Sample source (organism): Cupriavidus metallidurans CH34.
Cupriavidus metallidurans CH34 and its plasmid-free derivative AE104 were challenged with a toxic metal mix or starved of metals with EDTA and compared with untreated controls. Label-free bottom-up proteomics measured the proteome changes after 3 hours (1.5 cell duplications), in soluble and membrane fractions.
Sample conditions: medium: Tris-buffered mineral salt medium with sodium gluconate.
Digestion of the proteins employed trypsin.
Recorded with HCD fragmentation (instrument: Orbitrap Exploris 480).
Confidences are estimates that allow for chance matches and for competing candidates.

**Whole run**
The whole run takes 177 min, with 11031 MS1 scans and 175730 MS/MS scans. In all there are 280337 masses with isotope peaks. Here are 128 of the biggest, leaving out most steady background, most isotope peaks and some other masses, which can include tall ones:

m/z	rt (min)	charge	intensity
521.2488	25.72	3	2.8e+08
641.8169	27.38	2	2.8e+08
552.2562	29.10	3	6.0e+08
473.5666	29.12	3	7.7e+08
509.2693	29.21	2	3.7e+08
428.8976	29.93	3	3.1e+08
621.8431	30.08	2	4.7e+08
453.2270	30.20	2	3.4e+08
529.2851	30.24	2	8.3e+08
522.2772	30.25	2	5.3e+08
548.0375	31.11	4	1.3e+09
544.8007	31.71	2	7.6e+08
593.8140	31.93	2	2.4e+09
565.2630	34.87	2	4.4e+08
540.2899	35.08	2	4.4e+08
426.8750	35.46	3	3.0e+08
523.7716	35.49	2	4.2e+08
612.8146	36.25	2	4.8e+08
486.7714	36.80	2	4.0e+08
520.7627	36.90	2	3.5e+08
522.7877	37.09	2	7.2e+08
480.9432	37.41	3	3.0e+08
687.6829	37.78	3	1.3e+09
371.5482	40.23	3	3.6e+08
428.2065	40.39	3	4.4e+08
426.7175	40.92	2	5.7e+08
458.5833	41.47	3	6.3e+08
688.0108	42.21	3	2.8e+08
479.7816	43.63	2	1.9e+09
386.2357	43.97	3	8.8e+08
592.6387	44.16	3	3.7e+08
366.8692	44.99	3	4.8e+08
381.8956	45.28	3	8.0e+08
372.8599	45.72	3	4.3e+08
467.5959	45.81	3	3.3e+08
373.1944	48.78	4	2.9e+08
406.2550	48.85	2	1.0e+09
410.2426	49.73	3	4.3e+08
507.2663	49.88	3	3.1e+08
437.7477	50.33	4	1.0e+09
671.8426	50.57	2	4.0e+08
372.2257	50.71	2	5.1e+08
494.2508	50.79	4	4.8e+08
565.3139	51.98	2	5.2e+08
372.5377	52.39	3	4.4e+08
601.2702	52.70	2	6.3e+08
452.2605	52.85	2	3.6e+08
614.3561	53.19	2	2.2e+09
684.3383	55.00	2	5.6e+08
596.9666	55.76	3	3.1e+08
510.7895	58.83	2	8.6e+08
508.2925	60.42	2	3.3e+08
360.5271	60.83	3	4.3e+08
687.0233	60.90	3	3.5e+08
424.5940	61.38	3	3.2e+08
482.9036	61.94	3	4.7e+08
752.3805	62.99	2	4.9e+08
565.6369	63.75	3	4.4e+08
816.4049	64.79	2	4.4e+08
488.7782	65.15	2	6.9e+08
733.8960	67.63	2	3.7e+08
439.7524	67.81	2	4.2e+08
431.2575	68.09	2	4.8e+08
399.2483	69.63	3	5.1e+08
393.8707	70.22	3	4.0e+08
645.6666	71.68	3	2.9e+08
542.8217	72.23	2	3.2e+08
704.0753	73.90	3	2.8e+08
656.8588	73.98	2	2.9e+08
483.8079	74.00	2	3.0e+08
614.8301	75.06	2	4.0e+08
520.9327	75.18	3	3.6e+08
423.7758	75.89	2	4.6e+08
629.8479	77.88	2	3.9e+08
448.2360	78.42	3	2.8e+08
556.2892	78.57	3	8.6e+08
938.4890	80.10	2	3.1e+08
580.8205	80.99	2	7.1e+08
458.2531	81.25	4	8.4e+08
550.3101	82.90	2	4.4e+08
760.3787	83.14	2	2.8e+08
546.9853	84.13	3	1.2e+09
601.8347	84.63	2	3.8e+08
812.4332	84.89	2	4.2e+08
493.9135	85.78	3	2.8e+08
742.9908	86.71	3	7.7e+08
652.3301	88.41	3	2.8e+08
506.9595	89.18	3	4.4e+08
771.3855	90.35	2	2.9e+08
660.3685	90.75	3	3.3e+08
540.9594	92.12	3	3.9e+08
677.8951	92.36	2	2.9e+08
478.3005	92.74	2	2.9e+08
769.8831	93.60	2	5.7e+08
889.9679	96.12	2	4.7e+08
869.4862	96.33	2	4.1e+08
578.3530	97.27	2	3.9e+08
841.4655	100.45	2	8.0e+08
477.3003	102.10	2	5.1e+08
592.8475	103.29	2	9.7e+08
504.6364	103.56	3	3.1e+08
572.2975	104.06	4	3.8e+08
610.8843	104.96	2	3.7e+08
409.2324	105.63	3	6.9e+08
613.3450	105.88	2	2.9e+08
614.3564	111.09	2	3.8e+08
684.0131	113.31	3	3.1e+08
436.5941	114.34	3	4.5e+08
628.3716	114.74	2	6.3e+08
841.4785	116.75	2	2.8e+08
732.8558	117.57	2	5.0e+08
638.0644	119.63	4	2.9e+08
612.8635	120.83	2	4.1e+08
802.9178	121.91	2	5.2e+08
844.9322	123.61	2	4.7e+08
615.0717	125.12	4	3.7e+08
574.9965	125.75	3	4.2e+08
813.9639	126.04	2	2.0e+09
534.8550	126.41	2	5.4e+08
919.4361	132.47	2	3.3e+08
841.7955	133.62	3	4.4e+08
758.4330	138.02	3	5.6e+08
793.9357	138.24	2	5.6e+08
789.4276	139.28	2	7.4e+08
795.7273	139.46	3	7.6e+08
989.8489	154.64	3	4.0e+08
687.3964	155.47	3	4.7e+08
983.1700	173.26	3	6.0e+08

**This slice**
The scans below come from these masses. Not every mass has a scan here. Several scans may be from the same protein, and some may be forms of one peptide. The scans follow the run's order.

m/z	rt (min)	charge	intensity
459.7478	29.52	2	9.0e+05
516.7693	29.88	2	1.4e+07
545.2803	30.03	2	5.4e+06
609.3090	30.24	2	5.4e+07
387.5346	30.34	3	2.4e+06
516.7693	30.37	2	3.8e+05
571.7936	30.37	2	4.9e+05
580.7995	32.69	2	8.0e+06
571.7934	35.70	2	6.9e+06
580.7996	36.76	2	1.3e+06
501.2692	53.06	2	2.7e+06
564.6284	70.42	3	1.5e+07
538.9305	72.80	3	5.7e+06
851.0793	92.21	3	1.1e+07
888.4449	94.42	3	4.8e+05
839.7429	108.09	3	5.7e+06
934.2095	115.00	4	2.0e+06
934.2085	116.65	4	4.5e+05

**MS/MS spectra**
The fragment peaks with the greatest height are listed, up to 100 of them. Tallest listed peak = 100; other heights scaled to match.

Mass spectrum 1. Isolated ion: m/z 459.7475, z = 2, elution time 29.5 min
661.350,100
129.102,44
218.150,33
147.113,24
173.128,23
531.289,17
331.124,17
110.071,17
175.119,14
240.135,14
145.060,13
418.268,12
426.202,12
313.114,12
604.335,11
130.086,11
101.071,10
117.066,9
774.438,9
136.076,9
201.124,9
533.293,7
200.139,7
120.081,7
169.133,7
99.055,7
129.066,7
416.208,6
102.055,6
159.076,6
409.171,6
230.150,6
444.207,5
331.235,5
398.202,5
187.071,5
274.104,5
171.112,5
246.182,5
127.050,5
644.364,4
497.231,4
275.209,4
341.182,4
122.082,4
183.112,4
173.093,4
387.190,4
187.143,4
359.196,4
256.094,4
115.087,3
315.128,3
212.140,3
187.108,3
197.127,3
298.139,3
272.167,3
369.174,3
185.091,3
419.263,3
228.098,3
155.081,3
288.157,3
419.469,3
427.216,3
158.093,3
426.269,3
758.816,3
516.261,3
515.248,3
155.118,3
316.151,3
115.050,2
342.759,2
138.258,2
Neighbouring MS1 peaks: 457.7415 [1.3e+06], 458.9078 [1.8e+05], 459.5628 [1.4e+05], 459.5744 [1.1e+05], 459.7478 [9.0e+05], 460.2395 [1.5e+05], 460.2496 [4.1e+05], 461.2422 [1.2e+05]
Ions assigned: 147.11 = y1 +K; 218.15 = y2 +A; 331.24 = y3 +I; 418.27 = y4 +S; 533.29 = y5 +D; 604.34 = y6 +A; 661.35 = y7 +G; 774.44 = y8 +I; 145.06 = b2 +GS; 129.10 = y1-H2O; 130.09 = y1-NH3; 200.14 = y2-H2O; 201.12 = y2-NH3; 516.26 = y5-NH3; 127.05 = b2-H2O; 240.14 = b3-H2O; 117.07 = a2; 230.15 = a3; 101.07 = int. GA-CO; 129.07 = int. GA; 159.08 = int. AD-CO; 171.11 = int. IG; 187.07 = int. AD; 256.09 = int. ADS-H2O; 274.10 = int. ADS; 298.14 = int. DSI-H2O; 316.15 = int. DSI; 331.12 = int. GADS; 387.19 = int. ADSI
Rank 1: GSIGADSIAK - 99%

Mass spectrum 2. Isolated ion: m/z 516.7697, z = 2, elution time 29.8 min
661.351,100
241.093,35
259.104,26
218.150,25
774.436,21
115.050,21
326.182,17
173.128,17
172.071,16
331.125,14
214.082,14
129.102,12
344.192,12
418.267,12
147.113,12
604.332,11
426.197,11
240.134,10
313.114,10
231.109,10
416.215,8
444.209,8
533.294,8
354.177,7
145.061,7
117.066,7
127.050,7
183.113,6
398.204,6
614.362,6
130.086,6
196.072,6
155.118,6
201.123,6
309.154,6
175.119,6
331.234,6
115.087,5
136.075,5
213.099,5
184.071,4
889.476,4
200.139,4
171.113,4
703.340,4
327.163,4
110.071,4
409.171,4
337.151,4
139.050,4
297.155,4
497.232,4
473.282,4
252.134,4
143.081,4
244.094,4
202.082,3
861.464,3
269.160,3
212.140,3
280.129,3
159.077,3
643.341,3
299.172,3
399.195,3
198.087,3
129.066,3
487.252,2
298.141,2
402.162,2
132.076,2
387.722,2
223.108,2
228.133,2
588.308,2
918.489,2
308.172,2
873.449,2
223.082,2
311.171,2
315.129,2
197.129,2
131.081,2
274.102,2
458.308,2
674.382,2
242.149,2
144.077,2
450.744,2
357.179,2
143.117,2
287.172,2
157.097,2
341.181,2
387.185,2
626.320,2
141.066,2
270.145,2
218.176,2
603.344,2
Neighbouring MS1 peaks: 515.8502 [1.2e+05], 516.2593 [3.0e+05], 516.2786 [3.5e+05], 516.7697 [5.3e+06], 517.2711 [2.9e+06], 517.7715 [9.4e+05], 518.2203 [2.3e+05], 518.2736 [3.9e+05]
Compared with scan 1, the neutral mass is about 114.04 Da heavier. The peaks in common include scan 1's y1, y2, y3, y4, y5, y6, y7 and y8. Shifted by that mass: that scan's b2 to 259.10 (b4 here).
Ions assigned: 147.11 = y1 +K; 218.15 = y2 +A; 331.23 = y3 +I; 418.27 = y4 +S; 533.29 = y5 +D; 604.33 = y6 +A; 661.35 = y7 +G; 774.44 = y8 +I; 387.72 = y8++; 861.46 = y9 +S; 918.49 = y10 +G; 115.05 = b2 +GG; 172.07 = b3 +G; 259.10 = b4 +S; 129.10 = y1-H2O; 130.09 = y1-NH3; 200.14 = y2-H2O; 201.12 = y2-NH3; 643.34 = y7-H2O; 450.74 = y10-H2O++; 241.09 = b4-H2O; 354.18 = b5-H2O; 144.08 = a3; 231.11 = a4; 117.07 = int. GS-CO; 127.05 = int. GS-H2O; 129.07 = int. GA; 143.12 = int. IG-CO; 145.06 = int. GS; 171.11 = int. IG; 184.07 = int. GGS-H2O; 202.08 = int. GGS; 242.15 = int. IGA; 244.09 = int. GAD; 274.10 = int. ADS; 331.13 = int. GADS; 357.18 = int. IGAD; 387.19 = int. ADSI
Rank 1: GGGSIGADSIAK - 99%

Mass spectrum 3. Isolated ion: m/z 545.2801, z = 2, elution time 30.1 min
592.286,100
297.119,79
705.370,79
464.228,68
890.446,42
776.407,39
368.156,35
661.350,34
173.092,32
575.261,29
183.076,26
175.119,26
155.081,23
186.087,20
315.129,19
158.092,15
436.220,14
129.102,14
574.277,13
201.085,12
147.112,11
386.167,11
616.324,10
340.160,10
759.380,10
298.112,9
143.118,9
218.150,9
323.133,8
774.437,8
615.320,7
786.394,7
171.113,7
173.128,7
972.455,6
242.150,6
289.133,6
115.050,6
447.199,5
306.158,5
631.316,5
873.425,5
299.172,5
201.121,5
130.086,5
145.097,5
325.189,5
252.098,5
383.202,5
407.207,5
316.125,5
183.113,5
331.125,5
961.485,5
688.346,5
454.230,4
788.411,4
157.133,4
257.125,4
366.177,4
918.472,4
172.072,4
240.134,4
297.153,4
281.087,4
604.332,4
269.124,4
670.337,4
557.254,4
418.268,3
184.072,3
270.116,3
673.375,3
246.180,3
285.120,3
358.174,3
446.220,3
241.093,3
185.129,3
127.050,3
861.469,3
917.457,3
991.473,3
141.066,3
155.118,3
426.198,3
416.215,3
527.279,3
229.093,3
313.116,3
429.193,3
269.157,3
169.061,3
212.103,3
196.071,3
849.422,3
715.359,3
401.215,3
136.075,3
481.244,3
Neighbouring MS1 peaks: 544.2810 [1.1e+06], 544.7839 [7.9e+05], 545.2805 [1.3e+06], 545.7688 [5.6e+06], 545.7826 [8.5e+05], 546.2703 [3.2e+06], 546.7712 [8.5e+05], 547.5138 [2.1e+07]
Relative to scan 2, this peptide measures about 57.02 Da heavier. Recurring here: that scan's b3, y1, y2, y4, y6, y7, y8 and y9. Moved by the same mass: scan 2's b4 to 316.13 (b5 here).
Ions assigned: 147.11 = y1 +K; 218.15 = y2 +A; 418.27 = y4 +SI; 604.33 = y6 +AD; 661.35 = y7 +G; 774.44 = y8 +I; 861.47 = y9 +S; 115.05 = b2 +GG; 172.07 = b3 +G; 229.09 = b4 +G; 316.13 = b5 +S; 129.10 = y1-H2O; 130.09 = y1-NH3; 201.12 = y2-NH3; 298.11 = b5-H2O
Rank 1: GGGGSIGADSIAK - 90%

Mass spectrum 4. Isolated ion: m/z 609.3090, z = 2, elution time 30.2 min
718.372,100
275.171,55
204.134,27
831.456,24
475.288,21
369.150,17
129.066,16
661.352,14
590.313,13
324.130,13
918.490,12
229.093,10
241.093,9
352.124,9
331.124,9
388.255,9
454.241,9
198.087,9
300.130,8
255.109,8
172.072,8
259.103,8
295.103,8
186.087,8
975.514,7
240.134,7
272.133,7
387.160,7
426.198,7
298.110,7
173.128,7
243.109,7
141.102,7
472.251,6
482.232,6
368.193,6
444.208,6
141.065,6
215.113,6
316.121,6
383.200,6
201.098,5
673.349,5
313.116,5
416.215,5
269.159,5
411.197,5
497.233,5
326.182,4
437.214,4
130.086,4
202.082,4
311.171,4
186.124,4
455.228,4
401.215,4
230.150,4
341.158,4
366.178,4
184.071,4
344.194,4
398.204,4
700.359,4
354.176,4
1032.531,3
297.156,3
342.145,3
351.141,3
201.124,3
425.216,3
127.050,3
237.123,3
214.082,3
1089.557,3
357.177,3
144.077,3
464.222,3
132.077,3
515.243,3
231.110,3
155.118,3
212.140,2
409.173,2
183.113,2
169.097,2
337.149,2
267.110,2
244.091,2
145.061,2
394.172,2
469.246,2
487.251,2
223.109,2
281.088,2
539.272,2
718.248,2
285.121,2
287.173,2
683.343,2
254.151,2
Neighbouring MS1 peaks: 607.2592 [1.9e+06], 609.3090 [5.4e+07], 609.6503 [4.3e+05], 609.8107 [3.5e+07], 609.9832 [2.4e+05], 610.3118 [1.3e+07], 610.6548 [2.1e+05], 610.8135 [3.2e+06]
Ions assigned: none
Rank 1: unknown

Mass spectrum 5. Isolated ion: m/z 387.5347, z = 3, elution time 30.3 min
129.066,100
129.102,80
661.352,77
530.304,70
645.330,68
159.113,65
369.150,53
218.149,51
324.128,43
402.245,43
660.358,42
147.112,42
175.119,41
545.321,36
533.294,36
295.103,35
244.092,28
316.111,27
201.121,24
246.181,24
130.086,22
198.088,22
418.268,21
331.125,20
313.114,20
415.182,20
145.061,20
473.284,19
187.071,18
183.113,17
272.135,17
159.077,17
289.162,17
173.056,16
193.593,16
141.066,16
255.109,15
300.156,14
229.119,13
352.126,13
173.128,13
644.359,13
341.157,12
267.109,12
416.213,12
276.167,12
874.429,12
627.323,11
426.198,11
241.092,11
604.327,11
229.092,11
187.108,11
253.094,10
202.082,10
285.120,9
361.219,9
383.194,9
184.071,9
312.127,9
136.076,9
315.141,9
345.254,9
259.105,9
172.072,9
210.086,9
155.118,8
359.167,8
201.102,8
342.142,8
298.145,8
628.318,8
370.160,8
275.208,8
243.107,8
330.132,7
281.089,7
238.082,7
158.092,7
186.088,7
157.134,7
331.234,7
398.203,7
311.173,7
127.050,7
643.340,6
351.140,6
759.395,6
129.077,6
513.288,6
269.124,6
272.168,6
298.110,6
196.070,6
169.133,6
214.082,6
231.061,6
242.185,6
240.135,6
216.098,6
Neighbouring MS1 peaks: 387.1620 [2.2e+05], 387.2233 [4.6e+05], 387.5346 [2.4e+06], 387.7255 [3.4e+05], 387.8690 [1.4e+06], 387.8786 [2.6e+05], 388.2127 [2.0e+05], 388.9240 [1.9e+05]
Relative to scan 3, the neutral mass is about 71.04 Da heavier. Shared peaks include scan 3's y1, y2, y4, y6 and y7. Shifted by that mass: that scan's b2 to 186.09 (b3 here), b3 to 243.11 (b4 here).
Ions assigned: 147.11 = y1 +K; 218.15 = y2 +A; 331.23 = y3 +I; 418.27 = y4 +S; 533.29 = y5 +D; 604.33 = y6 +A; 661.35 = y7 +G; 129.07 = b2 +AG; 186.09 = b3 +G; 243.11 = b4 +G; 129.10 = y1-H2O; 130.09 = y1-NH3; 201.12 = y2-NH3; 643.34 = y7-H2O; 369.15 = b6-H2O; 158.09 = a3; 172.07 = int. GGG; 184.07 = int. GGS-H2O; 202.08 = int. GGS; 229.09 = int. GGGG; 244.09 = int. GAD; 259.11 = int. GGGS; 331.13 = int. GADS
Rank 1: AGGGGSIGADSIAK - 99%

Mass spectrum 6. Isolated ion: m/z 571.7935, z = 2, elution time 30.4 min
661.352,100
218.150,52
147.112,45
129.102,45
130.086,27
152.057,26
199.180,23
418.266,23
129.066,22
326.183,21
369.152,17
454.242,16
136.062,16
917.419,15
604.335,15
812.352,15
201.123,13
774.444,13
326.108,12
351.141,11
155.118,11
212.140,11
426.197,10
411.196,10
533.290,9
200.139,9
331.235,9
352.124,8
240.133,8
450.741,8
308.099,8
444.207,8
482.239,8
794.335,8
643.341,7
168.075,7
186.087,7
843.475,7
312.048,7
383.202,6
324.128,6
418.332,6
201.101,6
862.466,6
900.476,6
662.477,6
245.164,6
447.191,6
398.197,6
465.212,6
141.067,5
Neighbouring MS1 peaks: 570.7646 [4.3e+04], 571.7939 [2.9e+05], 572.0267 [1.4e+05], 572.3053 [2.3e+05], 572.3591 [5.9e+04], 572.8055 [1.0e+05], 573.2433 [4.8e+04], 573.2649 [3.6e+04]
Against scan 5, this peptide measures about 18.01 Da lighter. Shared peaks include that scan's b3, y1, y2, y3, y4, y5, y6 and y7.
Ions assigned: 147.11 = y1 +K; 218.15 = y2 +A; 331.24 = y3 +I; 418.27 = y4 +S; 533.29 = y5 +D; 604.34 = y6 +A; 661.35 = y7 +G; 774.44 = y8 +I; 900.48 = y10 +GS[Dehydrated]; 450.74 = y10++; 129.07 = b2 +AG; 186.09 = b3 +G; 369.15 = b6 +GGS[Dehydrated]; 482.24 = b7 +I; 812.35 = b11; 129.10 = y1-H2O; 130.09 = y1-NH3; 200.14 = y2-H2O; 201.12 = y2-NH3; 643.34 = y7-H2O; 168.08 = b3-H2O; 351.14 = b6-H2O; 794.34 = b11-H2O; 454.24 = a7; 240.13 = int. GS[Dehydrated]I
Rank 1: AGGGGS[Dehydrated]IGADSIAK - 85%

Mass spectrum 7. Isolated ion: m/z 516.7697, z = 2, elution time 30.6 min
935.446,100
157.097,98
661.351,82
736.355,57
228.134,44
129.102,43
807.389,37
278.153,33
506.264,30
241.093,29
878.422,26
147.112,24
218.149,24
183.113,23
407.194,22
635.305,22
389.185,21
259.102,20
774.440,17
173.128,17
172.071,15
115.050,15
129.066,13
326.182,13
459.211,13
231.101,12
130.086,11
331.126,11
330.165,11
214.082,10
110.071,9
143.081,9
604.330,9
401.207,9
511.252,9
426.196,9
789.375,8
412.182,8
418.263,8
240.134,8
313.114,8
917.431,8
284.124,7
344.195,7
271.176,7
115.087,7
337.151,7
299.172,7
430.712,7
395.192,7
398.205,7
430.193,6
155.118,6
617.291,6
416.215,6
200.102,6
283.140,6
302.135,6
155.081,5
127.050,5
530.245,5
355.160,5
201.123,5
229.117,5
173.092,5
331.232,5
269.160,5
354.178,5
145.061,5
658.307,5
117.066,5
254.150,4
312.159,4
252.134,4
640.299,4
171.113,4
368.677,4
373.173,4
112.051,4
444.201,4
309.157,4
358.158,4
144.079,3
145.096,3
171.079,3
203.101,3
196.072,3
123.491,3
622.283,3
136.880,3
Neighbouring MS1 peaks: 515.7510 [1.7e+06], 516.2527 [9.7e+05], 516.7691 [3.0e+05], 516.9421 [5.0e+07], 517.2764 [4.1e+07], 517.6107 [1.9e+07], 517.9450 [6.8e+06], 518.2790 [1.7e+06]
The same precursor as scan 2. Shared peaks include scan 2's b4, y1, y2, y3, y4, y6, y7 and y8.
Ions assigned: 147.11 = y1 +K; 218.15 = y2 +A; 331.23 = y3 +I; 418.26 = y4 +S; 604.33 = y6 +AD; 661.35 = y7 +G; 774.44 = y8 +I; 115.05 = b2 +GG; 172.07 = b3 +G; 259.10 = b4 +S; 129.10 = y1-H2O; 130.09 = y1-NH3; 201.12 = y2-NH3; 241.09 = b4-H2O; 354.18 = b5-H2O; 144.08 = a3; 331.13 = int. GADS
Rank 1: GGGSIGADSIAK - 99%

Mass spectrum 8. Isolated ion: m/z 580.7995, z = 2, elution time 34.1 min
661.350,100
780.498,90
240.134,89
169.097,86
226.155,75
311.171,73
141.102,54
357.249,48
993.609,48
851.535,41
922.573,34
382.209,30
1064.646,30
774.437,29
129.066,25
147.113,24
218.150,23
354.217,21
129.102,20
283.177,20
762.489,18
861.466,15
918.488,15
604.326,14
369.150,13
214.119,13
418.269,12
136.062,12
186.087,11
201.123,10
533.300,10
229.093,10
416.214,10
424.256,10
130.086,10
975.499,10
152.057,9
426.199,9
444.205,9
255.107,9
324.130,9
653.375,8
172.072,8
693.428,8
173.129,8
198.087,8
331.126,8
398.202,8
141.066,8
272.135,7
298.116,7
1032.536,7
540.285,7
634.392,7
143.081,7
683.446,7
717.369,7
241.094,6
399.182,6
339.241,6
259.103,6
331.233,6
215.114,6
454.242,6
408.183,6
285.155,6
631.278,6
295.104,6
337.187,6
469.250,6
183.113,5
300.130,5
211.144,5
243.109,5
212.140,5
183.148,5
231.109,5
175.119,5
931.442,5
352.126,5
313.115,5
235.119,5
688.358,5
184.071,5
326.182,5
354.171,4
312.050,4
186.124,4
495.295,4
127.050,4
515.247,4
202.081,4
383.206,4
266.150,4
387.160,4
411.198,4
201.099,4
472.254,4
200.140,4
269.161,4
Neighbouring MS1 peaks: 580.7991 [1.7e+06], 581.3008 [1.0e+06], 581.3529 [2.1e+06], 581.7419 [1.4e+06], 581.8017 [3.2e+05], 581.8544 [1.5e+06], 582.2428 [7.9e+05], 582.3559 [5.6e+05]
The same neutral mass as scan 5, at another charge, but 4 min later. Recurring here: scan 5's b3, b4, y1, y2, y3, y4, y6 and y7.
Ions assigned: 147.11 = y1 +K; 218.15 = y2 +A; 331.23 = y3 +I; 418.27 = y4 +S; 604.33 = y6 +AD; 661.35 = y7 +G; 774.44 = y8 +I; 861.47 = y9 +S; 918.49 = y10 +G; 1032.54 = y12 +GG; 129.07 = b2 +AG; 186.09 = b3 +G; 243.11 = b4 +G; 300.13 = b5 +G; 387.16 = b6 +S; 129.10 = y1-H2O; 130.09 = y1-NH3; 200.14 = y2-H2O; 201.12 = y2-NH3; 369.15 = b6-H2O; 215.11 = a4; 272.14 = a5; 172.07 = int. GGG; 184.07 = int. GGS-H2O; 202.08 = int. GGS; 229.09 = int. GGGG; 259.10 = int. GGGS; 331.13 = int. GADS
Rank 1: AGGGGSIGADSIAK - 99%

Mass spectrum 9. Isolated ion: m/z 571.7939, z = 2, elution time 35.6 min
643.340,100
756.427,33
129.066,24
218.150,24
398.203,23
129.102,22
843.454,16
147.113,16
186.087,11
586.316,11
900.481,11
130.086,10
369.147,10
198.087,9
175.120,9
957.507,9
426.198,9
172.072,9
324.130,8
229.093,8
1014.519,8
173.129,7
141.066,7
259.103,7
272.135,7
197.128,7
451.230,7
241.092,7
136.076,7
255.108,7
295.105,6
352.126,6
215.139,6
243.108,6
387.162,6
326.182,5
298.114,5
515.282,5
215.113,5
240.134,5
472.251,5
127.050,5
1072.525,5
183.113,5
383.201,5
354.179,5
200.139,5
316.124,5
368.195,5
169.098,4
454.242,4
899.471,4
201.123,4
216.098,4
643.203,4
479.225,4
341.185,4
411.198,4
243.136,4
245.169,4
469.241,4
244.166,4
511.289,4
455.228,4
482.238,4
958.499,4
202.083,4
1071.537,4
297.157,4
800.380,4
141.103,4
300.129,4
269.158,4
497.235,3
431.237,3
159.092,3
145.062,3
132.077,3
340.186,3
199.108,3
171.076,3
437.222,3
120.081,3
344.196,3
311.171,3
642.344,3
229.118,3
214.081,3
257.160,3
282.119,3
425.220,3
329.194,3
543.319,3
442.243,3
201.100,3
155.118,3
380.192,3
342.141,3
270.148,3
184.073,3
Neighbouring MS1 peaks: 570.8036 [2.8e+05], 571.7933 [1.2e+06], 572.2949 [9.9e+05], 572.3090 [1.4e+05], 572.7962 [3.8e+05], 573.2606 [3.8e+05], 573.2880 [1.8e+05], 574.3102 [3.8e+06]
Ions assigned: 147.11 = y1 +K; 218.15 = y2 +A; 515.28 = y5 +D[Dehydrated]SI; 586.32 = y6 +A; 643.34 = y7 +G; 756.43 = y8 +I; 843.45 = y9 +S; 900.48 = y10 +G; 957.51 = y11 +G; 1014.52 = y12 +G; 1071.54 = y13 +G; 129.07 = b2 +AG; 186.09 = b3 +G; 243.11 = b4 +G; 300.13 = b5 +G; 387.16 = b6 +S; 129.10 = y1-H2O; 130.09 = y1-NH3; 200.14 = y2-H2O; 201.12 = y2-NH3; 282.12 = b5-H2O; 369.15 = b6-H2O; 482.24 = b7-H2O; 215.11 = a4; 272.14 = a5; 127.05 = int. GS-H2O; 145.06 = int. GS; 172.07 = int. GGG; 184.07 = int. GGS-H2O; 202.08 = int. GGS; 229.09 = int. GGGG; 259.10 = int. GGGS
Rank 1: AGGGGSIGAD[Dehydrated]SIAK - 45% / AGGGGSIGADS[Dehydrated]IAK - 40%
The fragments leave the site open.

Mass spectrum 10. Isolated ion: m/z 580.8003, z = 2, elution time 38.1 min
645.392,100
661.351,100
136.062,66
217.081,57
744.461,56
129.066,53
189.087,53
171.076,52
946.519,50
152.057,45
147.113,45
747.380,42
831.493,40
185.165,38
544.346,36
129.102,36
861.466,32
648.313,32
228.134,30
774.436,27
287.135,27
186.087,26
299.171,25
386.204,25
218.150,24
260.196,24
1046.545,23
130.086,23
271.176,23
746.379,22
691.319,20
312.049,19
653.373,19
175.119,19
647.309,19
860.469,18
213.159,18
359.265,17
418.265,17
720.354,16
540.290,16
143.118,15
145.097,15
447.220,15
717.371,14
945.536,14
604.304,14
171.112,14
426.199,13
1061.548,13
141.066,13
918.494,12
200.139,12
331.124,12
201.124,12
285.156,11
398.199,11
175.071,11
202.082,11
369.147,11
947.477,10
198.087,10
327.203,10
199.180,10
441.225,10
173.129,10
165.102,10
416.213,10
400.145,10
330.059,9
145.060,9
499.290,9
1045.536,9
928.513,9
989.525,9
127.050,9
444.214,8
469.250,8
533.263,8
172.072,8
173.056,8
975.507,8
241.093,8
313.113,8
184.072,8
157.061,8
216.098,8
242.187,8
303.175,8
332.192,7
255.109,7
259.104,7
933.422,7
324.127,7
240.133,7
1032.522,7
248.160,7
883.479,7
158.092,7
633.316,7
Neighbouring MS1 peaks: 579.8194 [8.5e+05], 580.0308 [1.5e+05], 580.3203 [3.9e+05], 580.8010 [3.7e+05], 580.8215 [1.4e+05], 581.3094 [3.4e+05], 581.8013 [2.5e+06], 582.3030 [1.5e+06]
Same precursor as scan 8, but 4 min later. The peaks in common include scan 8's y1, y2, y4, y7, y8, y9, y10 and y12.
Ions assigned: 147.11 = y1 +K; 218.15 = y2 +A; 418.27 = y4 +SI; 661.35 = y7 +GAD; 774.44 = y8 +I; 861.47 = y9 +S; 918.49 = y10 +G; 975.51 = y11 +G; 1032.52 = y12 +G; 129.07 = b2 +AG; 186.09 = b3 +G; 129.10 = y1-H2O; 130.09 = y1-NH3; 200.14 = y2-H2O; 201.12 = y2-NH3; 369.15 = b6-H2O; 158.09 = a3; 172.07 = int. GGG; 184.07 = int. GGS-H2O; 202.08 = int. GGS; 259.10 = int. GGGS; 331.12 = int. GADS
Rank 1: AGGGGSIGADSIAK - 99%
Further peaks fit a co-eluting peptide: LGGAIVSQAGER/2 at m/z 579.32, with 171.11 = b2; 175.12 = y1; 228.13 = b3; 299.17 = b4; 647.31 = y6; 746.38 = y7

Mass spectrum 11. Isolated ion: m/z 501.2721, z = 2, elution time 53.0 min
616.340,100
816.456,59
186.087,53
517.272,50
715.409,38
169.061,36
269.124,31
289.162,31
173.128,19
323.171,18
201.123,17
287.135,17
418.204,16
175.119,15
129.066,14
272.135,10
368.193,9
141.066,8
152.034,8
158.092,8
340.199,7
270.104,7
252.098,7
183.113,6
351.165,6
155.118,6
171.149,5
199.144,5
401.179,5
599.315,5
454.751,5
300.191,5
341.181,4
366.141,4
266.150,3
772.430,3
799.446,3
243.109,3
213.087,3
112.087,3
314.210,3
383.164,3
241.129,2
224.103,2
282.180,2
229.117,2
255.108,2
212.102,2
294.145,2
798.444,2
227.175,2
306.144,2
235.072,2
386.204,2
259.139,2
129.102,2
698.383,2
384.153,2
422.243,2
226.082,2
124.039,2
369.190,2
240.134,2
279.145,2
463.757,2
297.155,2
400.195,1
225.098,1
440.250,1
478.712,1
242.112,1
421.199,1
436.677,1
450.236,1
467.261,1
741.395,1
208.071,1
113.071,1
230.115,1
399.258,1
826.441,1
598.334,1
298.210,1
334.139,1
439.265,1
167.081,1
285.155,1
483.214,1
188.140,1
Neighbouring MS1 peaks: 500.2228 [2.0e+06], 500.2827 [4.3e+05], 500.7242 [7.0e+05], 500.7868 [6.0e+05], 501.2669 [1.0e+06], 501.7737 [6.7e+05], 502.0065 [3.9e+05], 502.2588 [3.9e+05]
Ions assigned: 175.12 = y1 +R; 289.16 = y2 +N; 418.20 = y3 +E; 517.27 = y4 +V; 259.14 = y4++; 616.34 = y5 +V; 715.41 = y6 +V; 816.46 = y7 +T; 186.09 = b2 +GQ; 287.14 = b3 +T; 386.20 = b4 +V; 272.14 = y2-NH3; 400.20 = y3-H2O; 401.18 = y3-NH3; 598.33 = y5-H2O; 599.32 = y5-NH3; 698.38 = y6-NH3; 798.44 = y7-H2O; 463.76 = y8-H2O++; 169.06 = b2-NH3; 269.12 = b3-H2O; 368.19 = b4-H2O; 467.26 = b5-H2O; 158.09 = a2; 171.15 = int. VV-CO; 173.13 = int. TV-CO; 183.11 = int. TV-H2O; 199.14 = int. VV; 201.12 = int. TV; 212.10 = int. QT-H2O; 229.12 = int. VE; 230.12 = int. QT; 282.18 = int. TVV-H2O; 298.21 = int. VVV; 300.19 = int. TVV; 399.26 = int. TVVV; 112.09 = immonium R-NH3
Rank 1: GQTVVVENR - 99%

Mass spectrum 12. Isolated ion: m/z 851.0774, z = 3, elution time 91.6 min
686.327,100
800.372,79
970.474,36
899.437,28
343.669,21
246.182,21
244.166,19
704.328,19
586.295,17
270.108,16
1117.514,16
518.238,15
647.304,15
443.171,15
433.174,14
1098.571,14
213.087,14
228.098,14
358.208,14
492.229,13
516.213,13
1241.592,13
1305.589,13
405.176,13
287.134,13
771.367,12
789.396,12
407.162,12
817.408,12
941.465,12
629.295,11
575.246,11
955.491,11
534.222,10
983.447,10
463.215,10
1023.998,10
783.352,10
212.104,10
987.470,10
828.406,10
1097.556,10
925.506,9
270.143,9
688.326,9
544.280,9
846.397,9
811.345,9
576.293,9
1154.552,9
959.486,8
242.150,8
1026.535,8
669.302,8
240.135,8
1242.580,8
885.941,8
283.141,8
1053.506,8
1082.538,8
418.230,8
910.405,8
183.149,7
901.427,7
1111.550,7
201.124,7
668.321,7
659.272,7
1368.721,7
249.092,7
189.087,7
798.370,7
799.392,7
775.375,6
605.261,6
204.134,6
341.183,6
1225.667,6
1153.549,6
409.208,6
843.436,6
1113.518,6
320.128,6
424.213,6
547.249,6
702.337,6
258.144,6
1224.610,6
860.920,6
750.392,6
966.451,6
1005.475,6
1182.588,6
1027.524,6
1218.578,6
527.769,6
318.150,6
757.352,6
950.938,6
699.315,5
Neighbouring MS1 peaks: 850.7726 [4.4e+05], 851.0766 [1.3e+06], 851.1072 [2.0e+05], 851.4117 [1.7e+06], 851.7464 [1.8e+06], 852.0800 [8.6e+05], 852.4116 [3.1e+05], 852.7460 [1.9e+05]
Ions assigned: 244.17 = y2 +PK; 358.21 = y3 +N; 518.24 = y4 +C[Carbamidomethyl]; 686.33 = y6 +PA; 343.67 = y6++; 800.37 = y7 +N; 899.44 = y8 +V; 970.47 = y9 +A; 1117.51 = y10 +M[Oxidation]; 1305.59 = y12 +ST; 240.14 = b3 +AAP; 575.25 = b6 +DGY; 846.40 = b9 +TIG; 959.49 = b10 +I; 341.18 = y3-NH3; 669.30 = y6-NH3; 783.35 = y7-NH3; 1241.59 = y12-CH4SO; 771.37 = b8-H2O; 941.47 = b10-H2O; 547.25 = a6; 258.14 = int. GIS; 270.11 = int. PDG; 283.14 = int. NPA; 318.15 = int. M[Oxidation]AV; 320.13 = int. TM[Oxidation]A; 407.16 = int. STM[Oxidation]A; 433.17 = int. PDGY; 443.17 = int. NPAC[Carbamidomethyl]; 534.22 = int. PDGYT; 647.30 = int. PDGYTI
Rank 1: AAPDGYTIGISTVSTM[Oxidation]AVNPAC[Carbamidomethyl]NPK - 99%

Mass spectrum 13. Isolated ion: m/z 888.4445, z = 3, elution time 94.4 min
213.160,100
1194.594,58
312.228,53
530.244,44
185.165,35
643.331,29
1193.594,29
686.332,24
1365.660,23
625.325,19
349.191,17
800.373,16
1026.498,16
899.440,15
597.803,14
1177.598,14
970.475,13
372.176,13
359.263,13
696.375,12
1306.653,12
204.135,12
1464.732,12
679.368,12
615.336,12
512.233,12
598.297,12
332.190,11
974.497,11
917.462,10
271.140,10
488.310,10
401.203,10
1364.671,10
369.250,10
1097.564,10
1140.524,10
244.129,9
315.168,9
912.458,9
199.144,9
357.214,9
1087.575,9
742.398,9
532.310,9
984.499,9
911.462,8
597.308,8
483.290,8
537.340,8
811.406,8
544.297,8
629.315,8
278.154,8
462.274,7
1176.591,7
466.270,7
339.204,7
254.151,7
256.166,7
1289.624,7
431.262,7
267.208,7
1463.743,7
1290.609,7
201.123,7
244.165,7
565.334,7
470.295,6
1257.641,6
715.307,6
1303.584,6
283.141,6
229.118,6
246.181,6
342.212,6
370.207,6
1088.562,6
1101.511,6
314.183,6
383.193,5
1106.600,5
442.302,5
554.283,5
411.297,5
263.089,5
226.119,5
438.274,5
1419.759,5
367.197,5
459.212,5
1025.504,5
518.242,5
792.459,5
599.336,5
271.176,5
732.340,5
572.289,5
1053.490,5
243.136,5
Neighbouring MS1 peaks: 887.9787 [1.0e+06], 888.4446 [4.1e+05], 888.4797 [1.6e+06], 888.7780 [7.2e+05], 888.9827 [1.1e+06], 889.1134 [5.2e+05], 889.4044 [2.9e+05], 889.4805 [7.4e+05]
Against scan 12, this peptide measures about 112.10 Da heavier. Recurring here: that scan's y2, y4, y6, y7, y8 and y9.
Ions assigned: 244.17 = y2 +PK; 518.24 = y4 +C[Carbamidomethyl]N; 686.33 = y6 +PA; 800.37 = y7 +N; 899.44 = y8 +V; 970.48 = y9 +A; 1101.51 = y10 +M; 271.18 = b3 +KAA; 917.46 = b9; 974.50 = b10 +G; 1087.58 = b11 +I; 544.30 = b11++; 254.15 = b3-NH3; 1257.64 = b13-H2O
Rank 1: KAAPDGYTIGISTVSTMAVNPAC[Carbamidomethyl]NPK - 90%

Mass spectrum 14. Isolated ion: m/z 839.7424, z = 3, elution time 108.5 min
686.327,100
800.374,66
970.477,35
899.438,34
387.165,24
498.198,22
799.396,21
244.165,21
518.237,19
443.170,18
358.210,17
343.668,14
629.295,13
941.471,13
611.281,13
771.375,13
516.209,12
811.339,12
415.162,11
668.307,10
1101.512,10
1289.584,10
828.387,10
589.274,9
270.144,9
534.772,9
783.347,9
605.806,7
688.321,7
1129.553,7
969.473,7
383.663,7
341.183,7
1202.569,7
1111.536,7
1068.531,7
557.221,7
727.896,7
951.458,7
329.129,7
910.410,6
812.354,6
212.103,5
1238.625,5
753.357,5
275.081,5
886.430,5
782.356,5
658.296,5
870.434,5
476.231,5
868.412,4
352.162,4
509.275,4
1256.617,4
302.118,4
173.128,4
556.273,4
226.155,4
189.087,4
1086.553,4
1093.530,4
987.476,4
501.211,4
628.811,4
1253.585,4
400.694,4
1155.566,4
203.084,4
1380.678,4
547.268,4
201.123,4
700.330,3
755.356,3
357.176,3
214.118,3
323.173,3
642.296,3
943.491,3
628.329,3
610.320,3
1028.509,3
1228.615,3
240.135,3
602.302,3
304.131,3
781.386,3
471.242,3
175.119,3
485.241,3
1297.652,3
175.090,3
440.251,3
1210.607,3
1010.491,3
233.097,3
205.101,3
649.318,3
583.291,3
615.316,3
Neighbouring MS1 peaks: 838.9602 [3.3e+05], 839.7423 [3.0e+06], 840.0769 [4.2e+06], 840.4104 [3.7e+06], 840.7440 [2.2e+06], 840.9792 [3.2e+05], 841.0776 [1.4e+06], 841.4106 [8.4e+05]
Compared with scan 12, this peptide measures about 34.01 Da lighter. Shared peaks include scan 12's y2, y3, y4, y6, y6++, y7, y8 and y9.
Ions assigned: 244.17 = y2 +PK; 358.21 = y3 +N; 518.24 = y4 +C[Carbamidomethyl]; 589.27 = y5 +A; 686.33 = y6 +P; 343.67 = y6++; 800.37 = y7 +N; 400.69 = y7++; 899.44 = y8 +V; 970.48 = y9 +A; 1101.51 = y10 +M; 1202.57 = y11 +T; 1289.58 = y12 +S; 240.14 = b3 +AAP; 658.30 = b7; 771.38 = b8 +I; 828.39 = b9 +G; 941.47 = b10 +I; 1028.51 = b11 +S; 1129.55 = b12 +T; 1228.62 = b13 +V; 226.16 = y2-H2O; 341.18 = y3-NH3; 501.21 = y4-NH3; 783.35 = y7-NH3; 753.36 = b8-H2O; 1010.49 = b11-H2O; 1111.54 = b12-H2O; 1210.61 = b13-H2O; 1297.65 = b14-H2O; 173.13 = int. IS-CO; 175.09 = int. MA-CO; 189.09 = int. ST; 201.12 = int. IS; 203.08 = int. MA; 205.10 = int. TM-CO; 212.10 = int. NP; 214.12 = int. VN; 233.10 = int. TM; 275.08 = int. C[Carbamidomethyl]N; 304.13 = int. GYT[Dehydrated]; 329.13 = int. PAC[Carbamidomethyl]; 443.17 = int. NPAC[Carbamidomethyl]; 516.21 = int. PDGYT[Dehydrated]; 629.30 = int. PDGYT[Dehydrated]I
Rank 1: AAPDGYT[Dehydrated]IGISTVSTMAVNPAC[Carbamidomethyl]NPK - 50% / AAPD[Dehydrated]GYTIGISTVSTMAVNPAC[Carbamidomethyl]NPK - 30%
The fragments leave the site open.

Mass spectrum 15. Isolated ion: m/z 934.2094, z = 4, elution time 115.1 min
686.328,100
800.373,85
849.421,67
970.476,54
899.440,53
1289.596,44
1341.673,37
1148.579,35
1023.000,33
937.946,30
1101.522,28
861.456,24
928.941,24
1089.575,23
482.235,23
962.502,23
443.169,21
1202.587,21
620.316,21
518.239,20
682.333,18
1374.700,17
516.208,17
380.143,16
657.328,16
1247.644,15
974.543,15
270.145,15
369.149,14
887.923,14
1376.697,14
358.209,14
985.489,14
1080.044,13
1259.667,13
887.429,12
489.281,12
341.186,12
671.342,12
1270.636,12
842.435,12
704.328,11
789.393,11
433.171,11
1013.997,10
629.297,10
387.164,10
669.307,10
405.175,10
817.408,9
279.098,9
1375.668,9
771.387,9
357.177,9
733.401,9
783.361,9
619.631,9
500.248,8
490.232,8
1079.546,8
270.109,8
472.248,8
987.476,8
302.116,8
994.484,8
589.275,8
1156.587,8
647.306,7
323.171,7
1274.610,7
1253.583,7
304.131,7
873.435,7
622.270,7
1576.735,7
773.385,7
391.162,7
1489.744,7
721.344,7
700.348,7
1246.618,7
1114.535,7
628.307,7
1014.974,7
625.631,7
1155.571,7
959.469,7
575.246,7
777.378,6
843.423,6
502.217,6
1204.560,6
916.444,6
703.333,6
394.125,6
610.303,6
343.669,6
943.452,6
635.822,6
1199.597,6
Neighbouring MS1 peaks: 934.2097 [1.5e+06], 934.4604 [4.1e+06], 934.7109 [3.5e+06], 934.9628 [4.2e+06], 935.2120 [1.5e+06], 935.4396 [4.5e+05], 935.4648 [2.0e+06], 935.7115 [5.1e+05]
Relative to scan 13, this peptide measures about 1070.50 Da heavier. The peaks in common include that scan's y4, y6, y7, y8, y9 and y10. Shifted by that mass, divided by the ion's charge: that scan's b3 to 1341.67 (b16 here), b11++ to 1079.55 (b24++ here).
Ions assigned: 358.21 = y3 +NPK; 518.24 = y4 +C[Carbamidomethyl]; 589.28 = y5 +A; 686.33 = y6 +P; 343.67 = y6++; 800.37 = y7 +N; 899.44 = y8 +V; 970.48 = y9 +A; 1101.52 = y10 +M; 1289.60 = y12 +ST; 1576.74 = y15 +STV; 916.44 = y38++++; 387.16 = b6; 500.25 = b7 +I; 628.31 = b9 +GA; 943.45 = b12 +DSI; 1199.60 = b14 +AK[Carbamidomethyl]; 1270.64 = b15 +A; 635.82 = b15++; 1341.67 = b16 +A; 671.34 = b16++; 777.38 = b18++ +PD; 887.43 = b20++ +GY; 937.95 = b21++ +T; 994.48 = b22++ +I; 1023.00 = b23++ +G; 1079.55 = b24++ +I; 341.19 = y3-NH3; 669.31 = y6-NH3; 369.15 = b6-H2O; 482.24 = b7-H2O; 610.30 = b9-H2O; 928.94 = b21-H2O++; 985.49 = b22-H2O++; 1014.00 = b23-H2O++; 1114.54 = b25-NH3++; 472.25 = a7; 270.11 = int. PDG; 304.13 = int. TMA; 357.18 = int. IGAD; 391.16 = int. STMA; 433.17 = int. PDGY; 443.17 = int. NPAC[Carbamidomethyl]; 647.31 = int. PDGYTI; 887.92 = b20++ isotope; 1080.04 = b24++ isotope
Rank 1: AGGGGSIGADSIAK[Carbamidomethyl]AAPDGYTIGISTVSTMAVNPAC[Carbamidomethyl]NPK - 70%

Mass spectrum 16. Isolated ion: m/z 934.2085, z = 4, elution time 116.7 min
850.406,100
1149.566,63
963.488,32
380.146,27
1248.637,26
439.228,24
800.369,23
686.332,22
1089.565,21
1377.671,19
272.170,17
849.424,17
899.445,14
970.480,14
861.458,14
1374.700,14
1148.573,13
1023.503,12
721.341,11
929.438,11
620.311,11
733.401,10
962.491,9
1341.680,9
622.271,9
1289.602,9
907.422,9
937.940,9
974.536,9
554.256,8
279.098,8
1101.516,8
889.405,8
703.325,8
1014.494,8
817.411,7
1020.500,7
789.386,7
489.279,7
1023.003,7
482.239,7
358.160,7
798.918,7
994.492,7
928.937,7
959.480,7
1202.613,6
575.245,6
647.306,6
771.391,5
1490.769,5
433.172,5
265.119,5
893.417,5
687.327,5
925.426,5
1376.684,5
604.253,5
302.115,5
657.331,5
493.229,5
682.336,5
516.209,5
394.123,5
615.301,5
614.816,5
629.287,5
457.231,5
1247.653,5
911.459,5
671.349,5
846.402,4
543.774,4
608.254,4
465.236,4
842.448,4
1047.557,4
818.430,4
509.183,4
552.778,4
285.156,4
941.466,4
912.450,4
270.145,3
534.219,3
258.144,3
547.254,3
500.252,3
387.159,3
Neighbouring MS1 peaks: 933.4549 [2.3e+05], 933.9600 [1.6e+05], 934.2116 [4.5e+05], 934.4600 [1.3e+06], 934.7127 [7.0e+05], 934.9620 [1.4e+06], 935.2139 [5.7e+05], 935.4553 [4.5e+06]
Ions assigned: 686.33 = y6; 800.37 = y7 +N; 899.45 = y8 +V; 970.48 = y9 +A; 1101.52 = y10 +M; 1289.60 = y12 +ST; 1148.57 = y22++; 1202.61 = y37+++; 387.16 = b6; 500.25 = b7 +I; 1014.49 = b13; 1341.68 = b16 +K[Carbamidomethyl]AA; 671.35 = b16++; 937.94 = b21++; 994.49 = b22++ +I; 1023.00 = b23++ +G; 482.24 = b7-H2O; 925.43 = b12-H2O; 928.94 = b21-H2O++; 929.44 = b21-NH3++; 258.14 = int. GSI; 285.16 = int. AVN; 433.17 = int. PDGY; 534.22 = int. PDGYT; 647.31 = int. PDGYTI; 1023.50 = b23++ isotope
Rank 1: AGGGGSIGADSIAK[Carbamidomethyl]AAPDGYTIGISTVSTMAVNPAC[Carbamidomethyl]NPK - 40%

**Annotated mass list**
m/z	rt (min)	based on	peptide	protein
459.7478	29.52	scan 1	GSIGADSIAK	bug
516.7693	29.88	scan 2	GGGSIGADSIAK	bug
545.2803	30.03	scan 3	GGGGSIGADSIAK	bug
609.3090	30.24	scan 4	not assigned	-
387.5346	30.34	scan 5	AGGGGSIGADSIAK	bug
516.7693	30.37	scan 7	GGGSIGADSIAK	bug
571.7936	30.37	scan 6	AGGGGS[Dehydrated]IGADSIAK	bug
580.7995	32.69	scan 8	AGGGGSIGADSIAK	bug
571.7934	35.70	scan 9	AGGGGSIGAD[Dehydrated]SIAK (site uncertain)	bug
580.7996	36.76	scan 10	AGGGGSIGADSIAK	bug
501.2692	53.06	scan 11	GQTVVVENR	bug
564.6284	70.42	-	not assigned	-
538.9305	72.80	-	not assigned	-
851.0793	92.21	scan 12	AAPDGYTIGISTVSTM[Oxidation]AVNPAC[Carbamidomethyl]NPK	bug
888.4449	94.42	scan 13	KAAPDGYTIGISTVSTMAVNPAC[Carbamidomethyl]NPK	bug
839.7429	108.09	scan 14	AAPDGYT[Dehydrated]IGISTVSTMAVNPAC[Carbamidomethyl]NPK (site uncertain)	bug
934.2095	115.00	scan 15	AGGGGSIGADSIAK[Carbamidomethyl]AAPDGYTIGISTVSTMAVNPAC[Carbamidomethyl]NPK (uncertain)	bug, if the peptide is right
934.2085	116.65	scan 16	AGGGGSIGADSIAK[Carbamidomethyl]AAPDGYTIGISTVSTMAVNPAC[Carbamidomethyl]NPK (only a guess)	bug, if the peptide is right

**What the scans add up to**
- Scans 1, 2, 3, 5, 6, 7, 8, 9, 10, 11, 12, 13 and 14: 7 peptides of Extra-cytoplasmic Solute Receptor protein (bug, Q1LR19). These scans cover residues 61-108 of its 326 residues. Scans 15 and 16 may belong here too.